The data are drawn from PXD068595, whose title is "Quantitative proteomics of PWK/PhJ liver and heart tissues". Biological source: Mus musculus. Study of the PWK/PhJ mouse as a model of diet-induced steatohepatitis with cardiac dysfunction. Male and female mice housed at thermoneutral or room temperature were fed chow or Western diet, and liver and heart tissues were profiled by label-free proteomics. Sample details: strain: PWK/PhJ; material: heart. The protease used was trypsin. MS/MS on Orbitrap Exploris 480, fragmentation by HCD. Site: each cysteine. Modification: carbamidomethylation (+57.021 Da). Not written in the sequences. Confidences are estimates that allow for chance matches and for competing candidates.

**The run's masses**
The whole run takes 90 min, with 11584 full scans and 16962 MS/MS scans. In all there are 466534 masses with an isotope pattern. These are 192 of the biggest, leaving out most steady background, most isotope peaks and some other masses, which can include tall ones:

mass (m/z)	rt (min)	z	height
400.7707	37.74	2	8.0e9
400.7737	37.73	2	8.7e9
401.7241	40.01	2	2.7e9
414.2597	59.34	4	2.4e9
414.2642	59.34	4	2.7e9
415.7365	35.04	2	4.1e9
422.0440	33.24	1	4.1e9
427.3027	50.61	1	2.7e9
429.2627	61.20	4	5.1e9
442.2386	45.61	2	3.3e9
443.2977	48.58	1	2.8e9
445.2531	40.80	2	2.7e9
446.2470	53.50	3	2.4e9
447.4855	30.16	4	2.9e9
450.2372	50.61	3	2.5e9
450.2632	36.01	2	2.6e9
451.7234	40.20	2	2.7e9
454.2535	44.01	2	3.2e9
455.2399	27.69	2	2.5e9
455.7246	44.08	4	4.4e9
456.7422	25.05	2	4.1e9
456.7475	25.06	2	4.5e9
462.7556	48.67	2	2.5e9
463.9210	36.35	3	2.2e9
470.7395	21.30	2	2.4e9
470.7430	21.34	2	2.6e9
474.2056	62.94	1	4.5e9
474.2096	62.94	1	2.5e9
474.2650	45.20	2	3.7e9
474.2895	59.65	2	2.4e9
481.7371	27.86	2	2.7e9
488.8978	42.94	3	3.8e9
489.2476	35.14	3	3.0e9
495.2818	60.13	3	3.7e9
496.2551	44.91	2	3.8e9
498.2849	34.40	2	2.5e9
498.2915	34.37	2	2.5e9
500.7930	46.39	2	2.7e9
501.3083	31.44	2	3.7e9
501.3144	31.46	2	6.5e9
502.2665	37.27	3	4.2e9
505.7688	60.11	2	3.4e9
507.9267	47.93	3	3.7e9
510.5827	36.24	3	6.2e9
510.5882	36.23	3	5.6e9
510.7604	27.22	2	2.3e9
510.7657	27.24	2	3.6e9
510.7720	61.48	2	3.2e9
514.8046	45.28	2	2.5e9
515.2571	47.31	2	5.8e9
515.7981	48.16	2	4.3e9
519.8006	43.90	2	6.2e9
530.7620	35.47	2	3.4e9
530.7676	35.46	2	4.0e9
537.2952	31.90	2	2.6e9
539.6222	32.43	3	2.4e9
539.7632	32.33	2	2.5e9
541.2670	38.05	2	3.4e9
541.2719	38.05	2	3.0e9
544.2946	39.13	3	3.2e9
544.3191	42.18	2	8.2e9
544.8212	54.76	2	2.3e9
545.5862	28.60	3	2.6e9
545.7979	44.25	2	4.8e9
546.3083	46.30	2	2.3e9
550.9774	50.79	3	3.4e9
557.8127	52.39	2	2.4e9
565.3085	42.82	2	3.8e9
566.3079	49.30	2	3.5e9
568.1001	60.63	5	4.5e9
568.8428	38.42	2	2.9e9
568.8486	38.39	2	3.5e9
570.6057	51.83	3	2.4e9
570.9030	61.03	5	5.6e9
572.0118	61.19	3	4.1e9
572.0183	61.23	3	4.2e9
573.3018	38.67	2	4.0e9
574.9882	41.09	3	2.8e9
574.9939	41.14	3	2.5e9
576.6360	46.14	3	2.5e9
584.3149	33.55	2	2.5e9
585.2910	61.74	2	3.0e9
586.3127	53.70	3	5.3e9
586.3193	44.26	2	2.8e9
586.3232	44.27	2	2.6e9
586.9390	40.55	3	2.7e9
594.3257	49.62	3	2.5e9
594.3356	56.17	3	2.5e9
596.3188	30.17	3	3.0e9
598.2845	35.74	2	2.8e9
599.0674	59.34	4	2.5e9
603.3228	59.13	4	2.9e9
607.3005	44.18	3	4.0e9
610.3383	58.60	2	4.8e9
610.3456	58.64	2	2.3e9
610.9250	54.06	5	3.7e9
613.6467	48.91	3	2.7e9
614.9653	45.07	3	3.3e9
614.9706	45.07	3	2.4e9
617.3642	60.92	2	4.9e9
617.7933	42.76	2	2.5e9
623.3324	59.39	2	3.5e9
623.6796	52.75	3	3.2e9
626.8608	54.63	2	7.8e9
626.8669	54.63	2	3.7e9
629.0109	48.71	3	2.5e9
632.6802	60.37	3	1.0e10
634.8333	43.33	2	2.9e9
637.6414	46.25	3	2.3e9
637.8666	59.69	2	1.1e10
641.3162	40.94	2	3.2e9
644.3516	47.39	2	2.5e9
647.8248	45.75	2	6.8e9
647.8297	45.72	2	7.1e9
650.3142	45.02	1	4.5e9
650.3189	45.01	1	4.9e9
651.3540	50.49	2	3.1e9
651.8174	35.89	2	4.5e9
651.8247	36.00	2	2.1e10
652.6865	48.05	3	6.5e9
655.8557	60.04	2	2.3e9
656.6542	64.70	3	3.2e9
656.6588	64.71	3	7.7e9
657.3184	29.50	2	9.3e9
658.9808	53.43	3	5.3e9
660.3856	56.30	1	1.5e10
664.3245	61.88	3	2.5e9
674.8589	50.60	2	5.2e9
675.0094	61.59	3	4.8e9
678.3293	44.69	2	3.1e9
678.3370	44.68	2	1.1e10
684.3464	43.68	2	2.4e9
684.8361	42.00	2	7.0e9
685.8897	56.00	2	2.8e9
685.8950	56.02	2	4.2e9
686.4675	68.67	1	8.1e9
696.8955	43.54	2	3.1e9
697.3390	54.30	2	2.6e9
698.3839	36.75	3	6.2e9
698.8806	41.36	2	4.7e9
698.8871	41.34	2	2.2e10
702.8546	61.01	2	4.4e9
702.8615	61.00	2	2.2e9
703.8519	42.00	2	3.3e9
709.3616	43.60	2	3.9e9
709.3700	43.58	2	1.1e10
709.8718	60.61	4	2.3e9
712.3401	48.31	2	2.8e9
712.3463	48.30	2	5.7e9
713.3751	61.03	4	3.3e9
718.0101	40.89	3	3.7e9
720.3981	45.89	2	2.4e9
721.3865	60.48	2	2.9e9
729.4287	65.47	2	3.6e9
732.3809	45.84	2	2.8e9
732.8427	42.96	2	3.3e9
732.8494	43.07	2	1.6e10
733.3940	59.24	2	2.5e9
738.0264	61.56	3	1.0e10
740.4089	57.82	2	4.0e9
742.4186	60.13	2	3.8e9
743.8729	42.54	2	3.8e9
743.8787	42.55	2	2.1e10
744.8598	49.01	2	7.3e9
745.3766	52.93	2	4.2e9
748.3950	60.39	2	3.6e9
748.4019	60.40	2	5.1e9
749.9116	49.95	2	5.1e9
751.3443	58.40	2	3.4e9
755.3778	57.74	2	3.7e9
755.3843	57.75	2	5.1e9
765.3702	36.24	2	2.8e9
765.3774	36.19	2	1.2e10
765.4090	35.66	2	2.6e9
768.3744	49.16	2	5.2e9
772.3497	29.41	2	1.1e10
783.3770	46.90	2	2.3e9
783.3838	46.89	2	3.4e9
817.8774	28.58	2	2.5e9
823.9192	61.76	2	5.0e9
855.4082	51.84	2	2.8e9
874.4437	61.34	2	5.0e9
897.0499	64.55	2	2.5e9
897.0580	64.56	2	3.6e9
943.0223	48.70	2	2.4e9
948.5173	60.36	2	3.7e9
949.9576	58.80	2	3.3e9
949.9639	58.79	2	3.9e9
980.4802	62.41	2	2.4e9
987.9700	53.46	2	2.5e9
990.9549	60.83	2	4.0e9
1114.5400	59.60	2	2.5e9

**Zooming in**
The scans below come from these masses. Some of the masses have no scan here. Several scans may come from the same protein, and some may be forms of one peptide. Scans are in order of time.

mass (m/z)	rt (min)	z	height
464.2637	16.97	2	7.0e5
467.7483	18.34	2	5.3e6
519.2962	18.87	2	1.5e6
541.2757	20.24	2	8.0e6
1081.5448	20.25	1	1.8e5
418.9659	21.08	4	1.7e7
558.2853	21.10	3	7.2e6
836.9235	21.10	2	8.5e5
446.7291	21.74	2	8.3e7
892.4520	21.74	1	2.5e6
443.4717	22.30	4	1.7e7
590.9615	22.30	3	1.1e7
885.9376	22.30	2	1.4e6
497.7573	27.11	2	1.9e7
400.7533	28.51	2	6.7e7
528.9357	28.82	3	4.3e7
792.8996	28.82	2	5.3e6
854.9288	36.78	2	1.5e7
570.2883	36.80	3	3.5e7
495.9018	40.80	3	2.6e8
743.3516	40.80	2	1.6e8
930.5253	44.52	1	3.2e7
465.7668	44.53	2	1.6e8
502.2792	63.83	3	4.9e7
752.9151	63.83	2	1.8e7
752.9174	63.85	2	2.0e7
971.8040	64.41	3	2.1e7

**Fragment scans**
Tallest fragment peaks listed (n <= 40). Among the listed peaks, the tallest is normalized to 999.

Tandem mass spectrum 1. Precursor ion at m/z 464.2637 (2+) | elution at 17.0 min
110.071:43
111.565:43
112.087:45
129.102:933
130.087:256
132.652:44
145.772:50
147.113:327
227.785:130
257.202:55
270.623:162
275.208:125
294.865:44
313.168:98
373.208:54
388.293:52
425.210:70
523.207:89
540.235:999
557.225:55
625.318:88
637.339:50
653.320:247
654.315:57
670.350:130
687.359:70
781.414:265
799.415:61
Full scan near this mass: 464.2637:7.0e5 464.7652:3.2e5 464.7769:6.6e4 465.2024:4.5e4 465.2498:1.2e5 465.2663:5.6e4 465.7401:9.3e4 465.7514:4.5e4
Ions assigned:
ion	m/z
y1 +K	147.113
y2 +K	275.208
y3 +I	388.293
b3 +RMH	425.210
b4 +D	540.235
b4^2	270.623
b5 +I	653.320
b6 +K	781.414
y1-18	129.102
y1-17	130.087
b4-17	523.207
immonium H	110.071
immonium R-17	112.087
Match: RMHDIKK
Confidence in the match: probable, 95%
Source protein: NADH dehydrogenase [ubiquinone] iron-sulfur protein 5 (Ndufs5, Q99LY9)

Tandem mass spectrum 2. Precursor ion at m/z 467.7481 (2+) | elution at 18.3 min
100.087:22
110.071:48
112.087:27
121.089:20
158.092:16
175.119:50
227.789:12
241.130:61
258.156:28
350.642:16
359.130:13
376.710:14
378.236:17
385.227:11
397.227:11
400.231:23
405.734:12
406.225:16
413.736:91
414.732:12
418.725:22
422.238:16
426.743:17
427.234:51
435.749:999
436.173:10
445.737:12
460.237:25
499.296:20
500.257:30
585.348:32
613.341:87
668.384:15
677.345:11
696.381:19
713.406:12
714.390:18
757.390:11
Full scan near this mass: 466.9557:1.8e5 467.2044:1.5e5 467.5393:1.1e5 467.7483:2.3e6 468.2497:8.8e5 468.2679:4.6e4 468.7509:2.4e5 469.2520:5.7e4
Ions assigned:
ion	m/z
y1 +R	175.119
y5	677.345
b2 +TR	258.156
b4 +IQ	499.296
b5 +N	613.341
y1-17	158.092
y4-64	500.257
b2-17	241.130
b6-64	696.381
a5	585.348
prec-64^2	435.749
immonium R-17	112.087
Match: TRIQNM(+15.99)R
Confidence in the match: probable, 90%
Source protein: Mitochondrial 2-oxoglutarate/malate carrier protein (Slc25a11, Q9CR62)

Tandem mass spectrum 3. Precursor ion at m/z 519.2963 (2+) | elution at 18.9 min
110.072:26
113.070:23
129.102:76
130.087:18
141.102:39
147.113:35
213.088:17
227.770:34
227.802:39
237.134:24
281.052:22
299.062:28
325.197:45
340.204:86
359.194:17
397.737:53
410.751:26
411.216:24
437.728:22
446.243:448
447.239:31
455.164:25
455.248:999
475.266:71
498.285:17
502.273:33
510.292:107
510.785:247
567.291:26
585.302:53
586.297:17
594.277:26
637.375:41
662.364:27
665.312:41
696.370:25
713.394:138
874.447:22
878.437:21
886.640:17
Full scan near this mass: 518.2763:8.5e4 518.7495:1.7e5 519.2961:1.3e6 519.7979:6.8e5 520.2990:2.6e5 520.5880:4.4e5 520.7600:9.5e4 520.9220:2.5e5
Ions assigned:
ion	m/z
y1 +K	147.113
y3 +PD	359.194
y6 +PTR	713.394
b3 +APR	325.197
b6^2 +PTR	340.204
b8^2 +PD	446.243
y1-18	129.102
y1-17	130.087
y6-17	696.370
y8-17^2	475.266
b8-17	874.447
b8-17^2	437.728
a2	141.102
prec-18^2	510.292
prec-17^2	510.785
int(PD)	213.088
int(PTRPD)	567.291
Match: APRPTRPDK
Confidence in the match: unlikely, 35%
Source protein: Large ribosomal subunit protein eL15 (Rpl15, Q9CZM2), if the peptide is right

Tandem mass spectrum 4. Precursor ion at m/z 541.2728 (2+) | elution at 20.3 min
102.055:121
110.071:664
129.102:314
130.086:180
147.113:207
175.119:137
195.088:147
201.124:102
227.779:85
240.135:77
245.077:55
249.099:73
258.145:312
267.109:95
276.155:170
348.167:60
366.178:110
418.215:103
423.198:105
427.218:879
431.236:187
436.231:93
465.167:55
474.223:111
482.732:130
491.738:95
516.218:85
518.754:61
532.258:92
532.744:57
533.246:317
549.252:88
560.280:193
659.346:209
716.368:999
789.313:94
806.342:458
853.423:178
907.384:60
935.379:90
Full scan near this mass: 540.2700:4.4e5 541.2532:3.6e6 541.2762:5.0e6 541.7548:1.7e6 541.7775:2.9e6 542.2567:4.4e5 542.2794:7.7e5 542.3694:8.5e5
Ions assigned:
ion	m/z
y1 +R	175.119
y4 +GAQ	431.236
y5 +E	560.280
y6 +V	659.346
y7 +G	716.368
y8 +H	853.423
y8^2	427.218
y9^2 +E	491.738
b3 +VEH	366.178
b4 +G	423.198
y8-18^2	418.215
y9-18^2	482.732
b3-18	348.167
a2	201.124
int(HG)	195.088
int(EH-18)	249.099
int(EH)	267.109
immonium E	102.055
immonium H	110.071
Match: VEHGVEGAQR
Confidence in the match: confident, 99%
Source protein: Junctophilin-2 (Jph2, Q9ET78)
Another precursor seems to contribute: RFNDGTDEK (2+), giving y1 147.113, y2 276.155, b4 533.246, y5 549.252, b7 806.342, b8 935.379

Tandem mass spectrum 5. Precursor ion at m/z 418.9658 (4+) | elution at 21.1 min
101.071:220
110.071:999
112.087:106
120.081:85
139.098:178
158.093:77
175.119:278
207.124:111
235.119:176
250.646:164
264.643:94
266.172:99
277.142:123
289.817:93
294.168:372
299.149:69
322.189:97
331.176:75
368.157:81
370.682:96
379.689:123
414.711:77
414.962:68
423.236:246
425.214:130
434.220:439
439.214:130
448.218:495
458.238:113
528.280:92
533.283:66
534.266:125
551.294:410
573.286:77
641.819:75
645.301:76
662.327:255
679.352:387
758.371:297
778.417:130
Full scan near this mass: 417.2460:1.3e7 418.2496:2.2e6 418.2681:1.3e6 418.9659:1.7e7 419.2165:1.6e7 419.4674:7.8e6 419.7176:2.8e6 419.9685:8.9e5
Ions assigned:
ion	m/z
y1 +R	175.119
y2 +F	322.189
y3 +T	423.236
y4 +Q	551.294
y5 +Q	679.352
y6 +V	778.417
y9^2 +TEH	573.286
y10^2 +H	641.819
b2 +RH	294.168
b4 +PH	528.280
b4^2	264.643
b6 +TE	758.371
b6^2	379.689
b7^2 +H	448.218
b7^3	299.149
y1-17	158.093
y4-18	533.283
y4-17	534.266
y5-17	662.327
y5-18^2	331.176
b2-17	277.142
b6-18^2	370.682
b7-18^2	439.214
a2	266.172
prec-17^4	414.711
int(HP-28)	207.124
int(HP)	235.119
int(HTE)	368.157
immonium Q	101.071
immonium H	110.071
immonium R-17	112.087
immonium F	120.081
prec-17^4 M+1	414.962
Match: RHPHTEHVQQTFR
Confidence in the match: confident, 99%
Source protein: Heat shock protein beta-7 (Hspb7, P35385)

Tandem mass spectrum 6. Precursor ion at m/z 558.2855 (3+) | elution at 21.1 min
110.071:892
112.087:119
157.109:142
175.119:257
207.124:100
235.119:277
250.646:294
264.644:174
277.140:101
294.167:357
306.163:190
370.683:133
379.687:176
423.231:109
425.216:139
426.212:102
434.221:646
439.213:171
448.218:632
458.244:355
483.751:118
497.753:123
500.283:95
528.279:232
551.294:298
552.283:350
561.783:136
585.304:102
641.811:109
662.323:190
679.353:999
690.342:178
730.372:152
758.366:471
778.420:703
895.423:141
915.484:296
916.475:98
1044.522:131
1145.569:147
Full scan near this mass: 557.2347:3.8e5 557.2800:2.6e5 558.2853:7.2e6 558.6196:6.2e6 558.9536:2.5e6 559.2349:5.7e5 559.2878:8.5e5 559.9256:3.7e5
Same neutral mass as scan 5, in a different charge state and at about the same time. The peaks in common include scan 5's b6^2, b7^2, y1, y3, y4, y5, y6 and y10^2.
Ions assigned:
ion	m/z
y1 +R	175.119
y3 +TF	423.231
y4 +Q	551.294
y5 +Q	679.353
y6 +V	778.420
y7 +H	915.484
y7^2	458.244
y8 +E	1044.522
y9 +T	1145.569
y10^2 +H	641.811
y11^2 +P	690.342
b2 +RH	294.167
b4 +PH	528.279
b4^2	264.644
b6 +TE	758.366
b6^2	379.687
b7 +H	895.423
b7^2	448.218
b8^2 +V	497.753
b9^2 +Q	561.783
y1-18	157.109
y5-17	662.323
b2-17	277.140
b5-18^2	306.163
b6-18^2	370.683
b7-18^2	439.213
a4	500.283
a6	730.372
prec-18^3	552.283
int(HP-28)	207.124
int(HP)	235.119
immonium H	110.071
immonium R-17	112.087
Match: RHPHTEHVQQTFR
Confidence in the match: confident, 99%
Source protein: Heat shock protein beta-7 (Hspb7, P35385)

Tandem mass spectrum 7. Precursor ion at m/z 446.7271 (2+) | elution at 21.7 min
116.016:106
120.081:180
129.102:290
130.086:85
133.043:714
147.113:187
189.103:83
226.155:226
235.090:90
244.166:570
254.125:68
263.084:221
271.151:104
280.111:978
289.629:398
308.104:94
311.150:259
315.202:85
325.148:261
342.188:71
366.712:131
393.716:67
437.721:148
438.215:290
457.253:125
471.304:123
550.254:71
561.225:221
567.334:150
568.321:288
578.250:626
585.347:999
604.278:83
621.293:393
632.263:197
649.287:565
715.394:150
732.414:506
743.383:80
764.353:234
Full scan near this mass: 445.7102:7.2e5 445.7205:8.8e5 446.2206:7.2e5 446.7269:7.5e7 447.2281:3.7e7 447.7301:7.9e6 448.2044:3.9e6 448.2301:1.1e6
Ions assigned:
ion	m/z
y1 +K	147.113
y2 +P	244.166
y3 +A	315.202
y4 +R	471.304
y5 +N	585.347
y6 +F	732.414
y6^2	366.712
b2 +CF	308.104
b4 +NR	578.250
b4^2	289.629
b5 +A	649.287
b5^2	325.148
y1-18	129.102
y1-17	130.086
y2-18	226.155
y5-17	568.321
y6-17	715.394
b4-17	561.225
b5-17	632.263
a1	133.043
a2	280.111
a4	550.254
a5	621.293
prec-18^2	437.721
prec-17^2	438.215
int(NR)	271.151
int(NRA)	342.188
immonium F	120.081
Match: CFNRAPK
Confidence in the match: confident, 99%
Source protein: Myozenin-2 (Myoz2, Q9JJW5)

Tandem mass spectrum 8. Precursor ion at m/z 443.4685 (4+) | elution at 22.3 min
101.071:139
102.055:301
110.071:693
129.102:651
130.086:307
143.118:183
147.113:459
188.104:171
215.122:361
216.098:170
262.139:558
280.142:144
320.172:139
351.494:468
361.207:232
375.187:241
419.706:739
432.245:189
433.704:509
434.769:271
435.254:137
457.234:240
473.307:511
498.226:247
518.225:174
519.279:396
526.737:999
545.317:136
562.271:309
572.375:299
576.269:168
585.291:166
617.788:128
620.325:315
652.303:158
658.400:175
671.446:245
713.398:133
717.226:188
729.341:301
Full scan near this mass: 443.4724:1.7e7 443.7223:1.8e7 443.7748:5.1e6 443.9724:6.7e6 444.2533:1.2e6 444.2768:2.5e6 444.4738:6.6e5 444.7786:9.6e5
Ions assigned:
ion	m/z
y1 +K	147.113
y2 +D	262.139
y3 +V	361.207
y4 +A	432.245
y5 +S	519.279
y6 +T	620.325
b2 +RY	320.172
b3 +H	457.234
b4 +Q	585.291
b6 +SG	729.341
b7^2 +H	433.704
b8^2 +E	498.226
b9^2 +G	526.737
b9^3	351.494
b10^2 +V	576.269
y1-18	129.102
y1-17	130.086
b9-17^2	518.225
b11-18^2	617.788
int(QS-28)	188.104
int(QS)	216.098
immonium Q	101.071
immonium E	102.055
immonium H	110.071
Match: RYHQSGHEGVTSAVDK
Confidence in the match: confident, 99%
Source protein: Tetraspanin (Cd151, Q921J7)

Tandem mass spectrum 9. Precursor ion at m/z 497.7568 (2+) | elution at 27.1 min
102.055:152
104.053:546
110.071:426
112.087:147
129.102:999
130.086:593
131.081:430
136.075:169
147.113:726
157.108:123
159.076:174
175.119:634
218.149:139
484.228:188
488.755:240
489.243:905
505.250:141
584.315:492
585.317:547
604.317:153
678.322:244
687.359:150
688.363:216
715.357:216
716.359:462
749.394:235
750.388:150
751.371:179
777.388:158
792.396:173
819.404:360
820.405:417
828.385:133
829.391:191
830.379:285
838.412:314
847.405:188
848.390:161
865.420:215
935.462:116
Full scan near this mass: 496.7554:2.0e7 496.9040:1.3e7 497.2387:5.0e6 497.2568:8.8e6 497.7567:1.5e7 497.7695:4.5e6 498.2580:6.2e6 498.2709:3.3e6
Ions assigned:
ion	m/z
y1 +R	175.119
y7	751.371
y8 +S	838.412
b5	505.250
b6 +V	604.317
b8 +SE	820.405
y1-18	157.108
a8	792.396
prec-18^2	488.755
prec-17^2	489.243
immonium E	102.055
immonium R-17	112.087
Match: RSGFGVSER
Confidence in the match: confident, 99%
Source protein: Junctophilin-2 (Jph2, Q9ET78)

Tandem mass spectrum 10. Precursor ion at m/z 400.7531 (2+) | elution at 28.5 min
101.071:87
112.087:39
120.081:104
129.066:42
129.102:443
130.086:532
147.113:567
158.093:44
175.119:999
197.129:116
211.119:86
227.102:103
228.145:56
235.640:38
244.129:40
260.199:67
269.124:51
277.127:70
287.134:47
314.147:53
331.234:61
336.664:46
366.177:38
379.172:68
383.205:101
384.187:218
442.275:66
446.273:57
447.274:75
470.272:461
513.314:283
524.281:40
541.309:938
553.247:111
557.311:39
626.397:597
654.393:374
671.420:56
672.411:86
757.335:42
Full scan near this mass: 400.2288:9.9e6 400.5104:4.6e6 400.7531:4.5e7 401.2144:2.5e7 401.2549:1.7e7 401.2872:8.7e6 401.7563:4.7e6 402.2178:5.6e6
Ions assigned:
ion	m/z
y1 +K	147.113
y2 +L	260.199
y3 +A	331.234
b2 +AR	228.145
b4 +LE	470.272
b4^2	235.640
b5 +A	541.309
b6 +L	654.393
y1-18	129.102
y1-17	130.086
b2-17	211.119
b5-17	524.281
a4	442.275
a5	513.314
a6	626.397
immonium R-17	112.087
Match: ARLEALK
Confidence in the match: confident, 99%
Source protein: Aspartate aminotransferase, cytoplasmic (Got1, P05201)

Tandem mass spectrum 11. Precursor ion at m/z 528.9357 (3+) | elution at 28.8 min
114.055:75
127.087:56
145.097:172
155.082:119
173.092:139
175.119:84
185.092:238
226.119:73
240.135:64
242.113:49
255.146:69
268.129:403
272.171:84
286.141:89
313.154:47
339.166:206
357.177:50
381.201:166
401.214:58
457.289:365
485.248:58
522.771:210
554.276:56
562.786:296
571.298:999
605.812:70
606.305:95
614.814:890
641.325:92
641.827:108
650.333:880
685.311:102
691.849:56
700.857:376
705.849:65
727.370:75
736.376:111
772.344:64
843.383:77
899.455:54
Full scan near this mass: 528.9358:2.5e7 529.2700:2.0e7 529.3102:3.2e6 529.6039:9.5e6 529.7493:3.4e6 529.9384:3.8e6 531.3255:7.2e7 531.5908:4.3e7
Ions assigned:
ion	m/z
y1 +R	175.119
y2 +P	272.171
y4 +GK	457.289
y10^2	522.771
y11^2 +P	571.298
y12^2 +S	614.814
y13^2 +A	650.333
y14^2 +T	700.857
y15^2 +A	736.376
b1 +(+42.01)-A	114.055
b2 +A	185.092
b3 +T	286.141
b4 +A	357.177
b15^2	705.849
y2-17	255.146
y8-17	899.455
y11-17^2	562.786
y12-18^2	605.812
y12-17^2	606.305
y13-18^2	641.325
y14-18^2	691.849
y15-18^2	727.370
b3-18	268.129
b4-18	339.166
int(PG-28)	127.087
int(AT-28)	145.097
int(PG)	155.082
int(AT)	173.092
int(PGA)	226.119
int(SPG)	242.113
y13-18^2 M+1	641.827
Match: (+42.01)-AATASPGAGRMDGKPR
Confidence in the match: confident, 99%
Source protein: Mitochondrial 2-oxoglutarate/malate carrier protein (Slc25a11, Q9CR62)

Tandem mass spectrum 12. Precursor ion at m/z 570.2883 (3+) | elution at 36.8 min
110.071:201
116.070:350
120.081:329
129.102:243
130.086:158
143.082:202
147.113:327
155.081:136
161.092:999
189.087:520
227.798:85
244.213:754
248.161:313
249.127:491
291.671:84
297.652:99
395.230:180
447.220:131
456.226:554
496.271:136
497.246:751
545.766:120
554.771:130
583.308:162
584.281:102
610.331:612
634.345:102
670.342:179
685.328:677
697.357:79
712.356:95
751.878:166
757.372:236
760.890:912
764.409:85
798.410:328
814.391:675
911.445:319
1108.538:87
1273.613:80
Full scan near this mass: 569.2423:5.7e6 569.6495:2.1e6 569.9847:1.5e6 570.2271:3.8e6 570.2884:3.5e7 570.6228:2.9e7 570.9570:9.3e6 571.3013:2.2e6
Ions assigned:
ion	m/z
y1 +K	147.113
y2 +T	248.161
y3 +F	395.230
y4 +T	496.271
y5 +S	583.308
y6 +S	670.342
y7 +S	757.372
y8 +G	814.391
y9 +P	911.445
y9^2	456.226
y14^2	712.356
y15^2 +P	760.890
b2 +TS	189.087
b7	685.328
b8 +L	798.410
y1-18	129.102
y1-17	130.086
y2-17^2	116.070
y9-18^2	447.220
y15-18^2	751.878
b12-18	1108.538
b12-18^2	554.771
a2	161.092
int(PG)	155.081
int(PGRAD)	497.246
int(PGRADL)	610.331
immonium F	120.081
Match: TSPGRADLPGSSSTFTK
Confidence in the match: confident, 99%
Source protein: Sorbin and SH3 domain-containing protein 2 (Sorbs2, Q3UTJ2)

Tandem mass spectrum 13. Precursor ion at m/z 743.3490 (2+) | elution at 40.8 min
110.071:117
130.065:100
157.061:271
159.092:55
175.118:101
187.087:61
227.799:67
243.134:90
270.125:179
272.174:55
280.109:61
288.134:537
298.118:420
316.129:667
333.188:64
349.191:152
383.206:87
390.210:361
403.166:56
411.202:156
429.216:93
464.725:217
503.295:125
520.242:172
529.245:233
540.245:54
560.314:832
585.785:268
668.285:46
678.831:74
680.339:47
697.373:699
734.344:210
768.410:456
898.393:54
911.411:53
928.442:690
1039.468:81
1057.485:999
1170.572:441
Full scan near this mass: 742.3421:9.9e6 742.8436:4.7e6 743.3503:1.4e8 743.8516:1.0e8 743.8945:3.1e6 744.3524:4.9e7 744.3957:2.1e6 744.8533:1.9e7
Ions assigned:
ion	m/z
y1 +R	175.118
y3 +GT	333.188
y4 +G	390.210
y5 +I	503.295
y6 +G	560.314
y7 +H	697.373
y7^2	349.191
y8 +A	768.410
y9 +C	928.442
y9^2	464.725
y10 +E	1057.485
y10^2	529.245
y11 +I	1170.572
y11^2	585.785
y12^2 +W	678.831
b2 +EW	316.129
b3 +I	429.216
y7-17	680.339
y9-17	911.411
y10-18	1039.468
y10-18^2	520.242
b2-18	298.118
b3-18	411.202
b4-18	540.245
a2	288.134
prec-18^2	734.344
int(IE)	243.134
int(IEC)	403.166
immonium H	110.071
immonium W	159.092
Match: EWIECAHGIGGTR
Confidence in the match: confident, 99%
Source protein: NADH dehydrogenase [ubiquinone] iron-sulfur protein 5 (Ndufs5, Q99LY9)

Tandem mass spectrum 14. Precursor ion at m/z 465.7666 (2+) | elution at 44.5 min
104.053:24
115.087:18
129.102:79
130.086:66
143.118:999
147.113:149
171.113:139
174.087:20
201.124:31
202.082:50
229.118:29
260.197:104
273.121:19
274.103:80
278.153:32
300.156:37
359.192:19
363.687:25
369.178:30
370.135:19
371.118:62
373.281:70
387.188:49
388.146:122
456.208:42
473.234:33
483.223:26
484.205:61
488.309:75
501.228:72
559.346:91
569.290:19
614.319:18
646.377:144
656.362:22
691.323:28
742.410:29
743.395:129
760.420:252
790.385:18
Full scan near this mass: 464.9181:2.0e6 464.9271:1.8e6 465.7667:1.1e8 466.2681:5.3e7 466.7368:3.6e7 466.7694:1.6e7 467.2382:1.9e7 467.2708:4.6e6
Ions assigned:
ion	m/z
y1 +K	147.113
y2 +L	260.197
y6	646.377
y8 +GG	760.420
b2 +LG	171.113
b6	501.228
y1-18	129.102
y1-17	130.086
y8-18	742.410
y8-17	743.395
b6-18	483.223
a2	143.118
a6	473.234
int(GES)	274.103
int(ESAV)	387.188
Match: LGGGESAVLK
Confidence in the match: confident, 98%
Source protein: Integrin alpha-8 (Itga8, A2ARA8)

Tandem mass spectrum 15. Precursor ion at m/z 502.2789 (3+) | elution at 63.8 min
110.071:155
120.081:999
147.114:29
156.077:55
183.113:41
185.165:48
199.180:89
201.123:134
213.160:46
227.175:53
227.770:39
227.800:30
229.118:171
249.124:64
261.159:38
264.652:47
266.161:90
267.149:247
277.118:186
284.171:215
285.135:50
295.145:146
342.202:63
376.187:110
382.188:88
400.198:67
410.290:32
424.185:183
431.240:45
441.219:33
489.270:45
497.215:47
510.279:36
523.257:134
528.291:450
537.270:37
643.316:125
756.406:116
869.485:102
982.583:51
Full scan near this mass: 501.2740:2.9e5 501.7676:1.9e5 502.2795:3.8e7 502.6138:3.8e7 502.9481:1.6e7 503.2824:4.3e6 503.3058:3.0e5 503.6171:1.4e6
Ions assigned:
ion	m/z
y1 +K	147.114
y2 +H	284.171
y3 +F	431.240
y4 +P	528.291
y4^2	264.652
y5 +D	643.316
y6 +I	756.406
y7 +L	869.485
y8 +I	982.583
b2 +FF	295.145
b3 +E	424.185
b4 +V	523.257
y2-18	266.161
y4-18	510.279
a2	267.149
int(VI-28)	185.165
int(IL-28)	199.180
int(EV-28)	201.123
int(VI)	213.160
int(IL)	227.175
int(EV)	229.118
int(FE-28)	249.124
int(FE)	277.118
int(FH)	285.135
int(EVI)	342.202
int(FEV)	376.187
int(PFH)	382.188
int(FEVI)	489.270
int(DPFH)	497.215
immonium H	110.071
immonium F	120.081
Match: FFEVILIDPFHK
Confidence in the match: confident, 99%
Source protein: Large ribosomal subunit protein eL15 (Rpl15, Q9CZM2)

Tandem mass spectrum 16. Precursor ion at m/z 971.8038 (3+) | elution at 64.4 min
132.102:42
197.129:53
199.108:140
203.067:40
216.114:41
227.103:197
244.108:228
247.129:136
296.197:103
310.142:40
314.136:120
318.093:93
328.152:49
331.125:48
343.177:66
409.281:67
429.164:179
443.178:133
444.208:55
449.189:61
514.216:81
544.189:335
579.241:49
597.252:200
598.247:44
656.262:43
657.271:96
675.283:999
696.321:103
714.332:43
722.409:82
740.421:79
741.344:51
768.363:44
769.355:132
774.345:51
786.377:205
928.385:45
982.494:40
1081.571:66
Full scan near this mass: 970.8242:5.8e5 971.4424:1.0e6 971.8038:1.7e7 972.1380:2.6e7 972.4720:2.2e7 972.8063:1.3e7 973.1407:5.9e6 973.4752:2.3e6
Ions assigned:
ion	m/z
y1 +L	132.102
y2 +D	247.129
y4 +SD	449.189
y6 +PE	675.283
y7 +V	774.345
b2 +GW	244.108
b3 +V	343.177
b7	786.377
b9 +PV	982.494
b10 +V	1081.571
y6-18	657.271
b6-17	656.262
b7-18	768.363
b7-17	769.355
a2	216.114
int(PV)	197.129
int(PT)	199.108
int(SD)	203.067
int(EP)	227.103
int(PVV)	296.197
int(TEP-18)	310.142
int(PES)	314.136
int(SDD)	318.093
int(TEP)	328.152
int(SEN)	331.125
int(IPVV)	409.281
int(PESD)	429.164
int(PTED)	443.178
int(SENI)	444.208
int(PTEDA)	514.216
int(PESDD)	544.189
Match: GWVSENIPVVITTEPTEDATVPESDDL
Confidence in the match: probable, 90%
Source protein: Myozenin-2 (Myoz2, Q9JJW5)

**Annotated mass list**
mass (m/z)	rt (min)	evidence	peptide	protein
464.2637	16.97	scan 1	RMHDIKK	Ndufs5
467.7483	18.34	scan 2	TRIQNM(+15.99)R	Slc25a11
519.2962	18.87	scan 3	APRPTRPDK (only a guess)	Rpl15, if the peptide is right
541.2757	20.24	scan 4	VEHGVEGAQR	Jph2
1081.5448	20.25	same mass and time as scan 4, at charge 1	VEHGVEGAQR	Jph2
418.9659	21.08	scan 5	RHPHTEHVQQTFR	Hspb7
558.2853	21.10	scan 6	RHPHTEHVQQTFR	Hspb7
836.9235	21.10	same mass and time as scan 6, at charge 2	RHPHTEHVQQTFR	Hspb7
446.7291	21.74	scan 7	CFNRAPK	Myoz2
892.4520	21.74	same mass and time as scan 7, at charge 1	CFNRAPK	Myoz2
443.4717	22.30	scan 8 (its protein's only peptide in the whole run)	RYHQSGHEGVTSAVDK	Cd151 (rests on one peptide)
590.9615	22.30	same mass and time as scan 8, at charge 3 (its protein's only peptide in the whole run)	RYHQSGHEGVTSAVDK	Cd151 (rests on one peptide)
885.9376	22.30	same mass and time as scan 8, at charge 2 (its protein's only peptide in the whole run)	RYHQSGHEGVTSAVDK	Cd151 (rests on one peptide)
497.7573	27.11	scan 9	RSGFGVSER	Jph2
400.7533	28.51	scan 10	ARLEALK	Got1
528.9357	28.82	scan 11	(+42.01)-AATASPGAGRMDGKPR	Slc25a11
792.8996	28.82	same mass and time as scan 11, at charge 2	(+42.01)-AATASPGAGRMDGKPR	Slc25a11
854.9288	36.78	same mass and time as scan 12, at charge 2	TSPGRADLPGSSSTFTK	Sorbs2
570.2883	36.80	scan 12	TSPGRADLPGSSSTFTK	Sorbs2
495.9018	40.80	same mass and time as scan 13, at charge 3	EWIECAHGIGGTR	Ndufs5
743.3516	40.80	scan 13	EWIECAHGIGGTR	Ndufs5
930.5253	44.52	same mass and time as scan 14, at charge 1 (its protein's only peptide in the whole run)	LGGGESAVLK	Itga8 (rests on one peptide)
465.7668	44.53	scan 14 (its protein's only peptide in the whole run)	LGGGESAVLK	Itga8 (rests on one peptide)
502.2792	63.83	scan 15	FFEVILIDPFHK	Rpl15
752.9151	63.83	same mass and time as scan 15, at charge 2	FFEVILIDPFHK	Rpl15
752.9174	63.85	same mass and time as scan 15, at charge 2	FFEVILIDPFHK	Rpl15
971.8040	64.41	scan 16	GWVSENIPVVITTEPTEDATVPESDDL	Myoz2

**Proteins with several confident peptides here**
- Scans 1 and 13: 2 peptides of NADH dehydrogenase [ubiquinone] iron-sulfur protein 5 (Ndufs5, Q99LY9). These scans cover residues 39-51 and 75-81 of its 106 residues.
- Scans 2 and 11: 2 peptides of Mitochondrial 2-oxoglutarate/malate carrier protein (Slc25a11, Q9CR62). These scans cover residues 2-17 and 245-251 of its 314 residues.
- Scans 4 and 9: 2 peptides of Junctophilin-2 (Jph2, Q9ET78). These scans cover residues 294-302 and 360-369 of its 696 residues.
- Scans 7 and 16: 2 peptides of Myozenin-2 (Myoz2, Q9JJW5). These scans cover residues 231-264 of its 264 residues.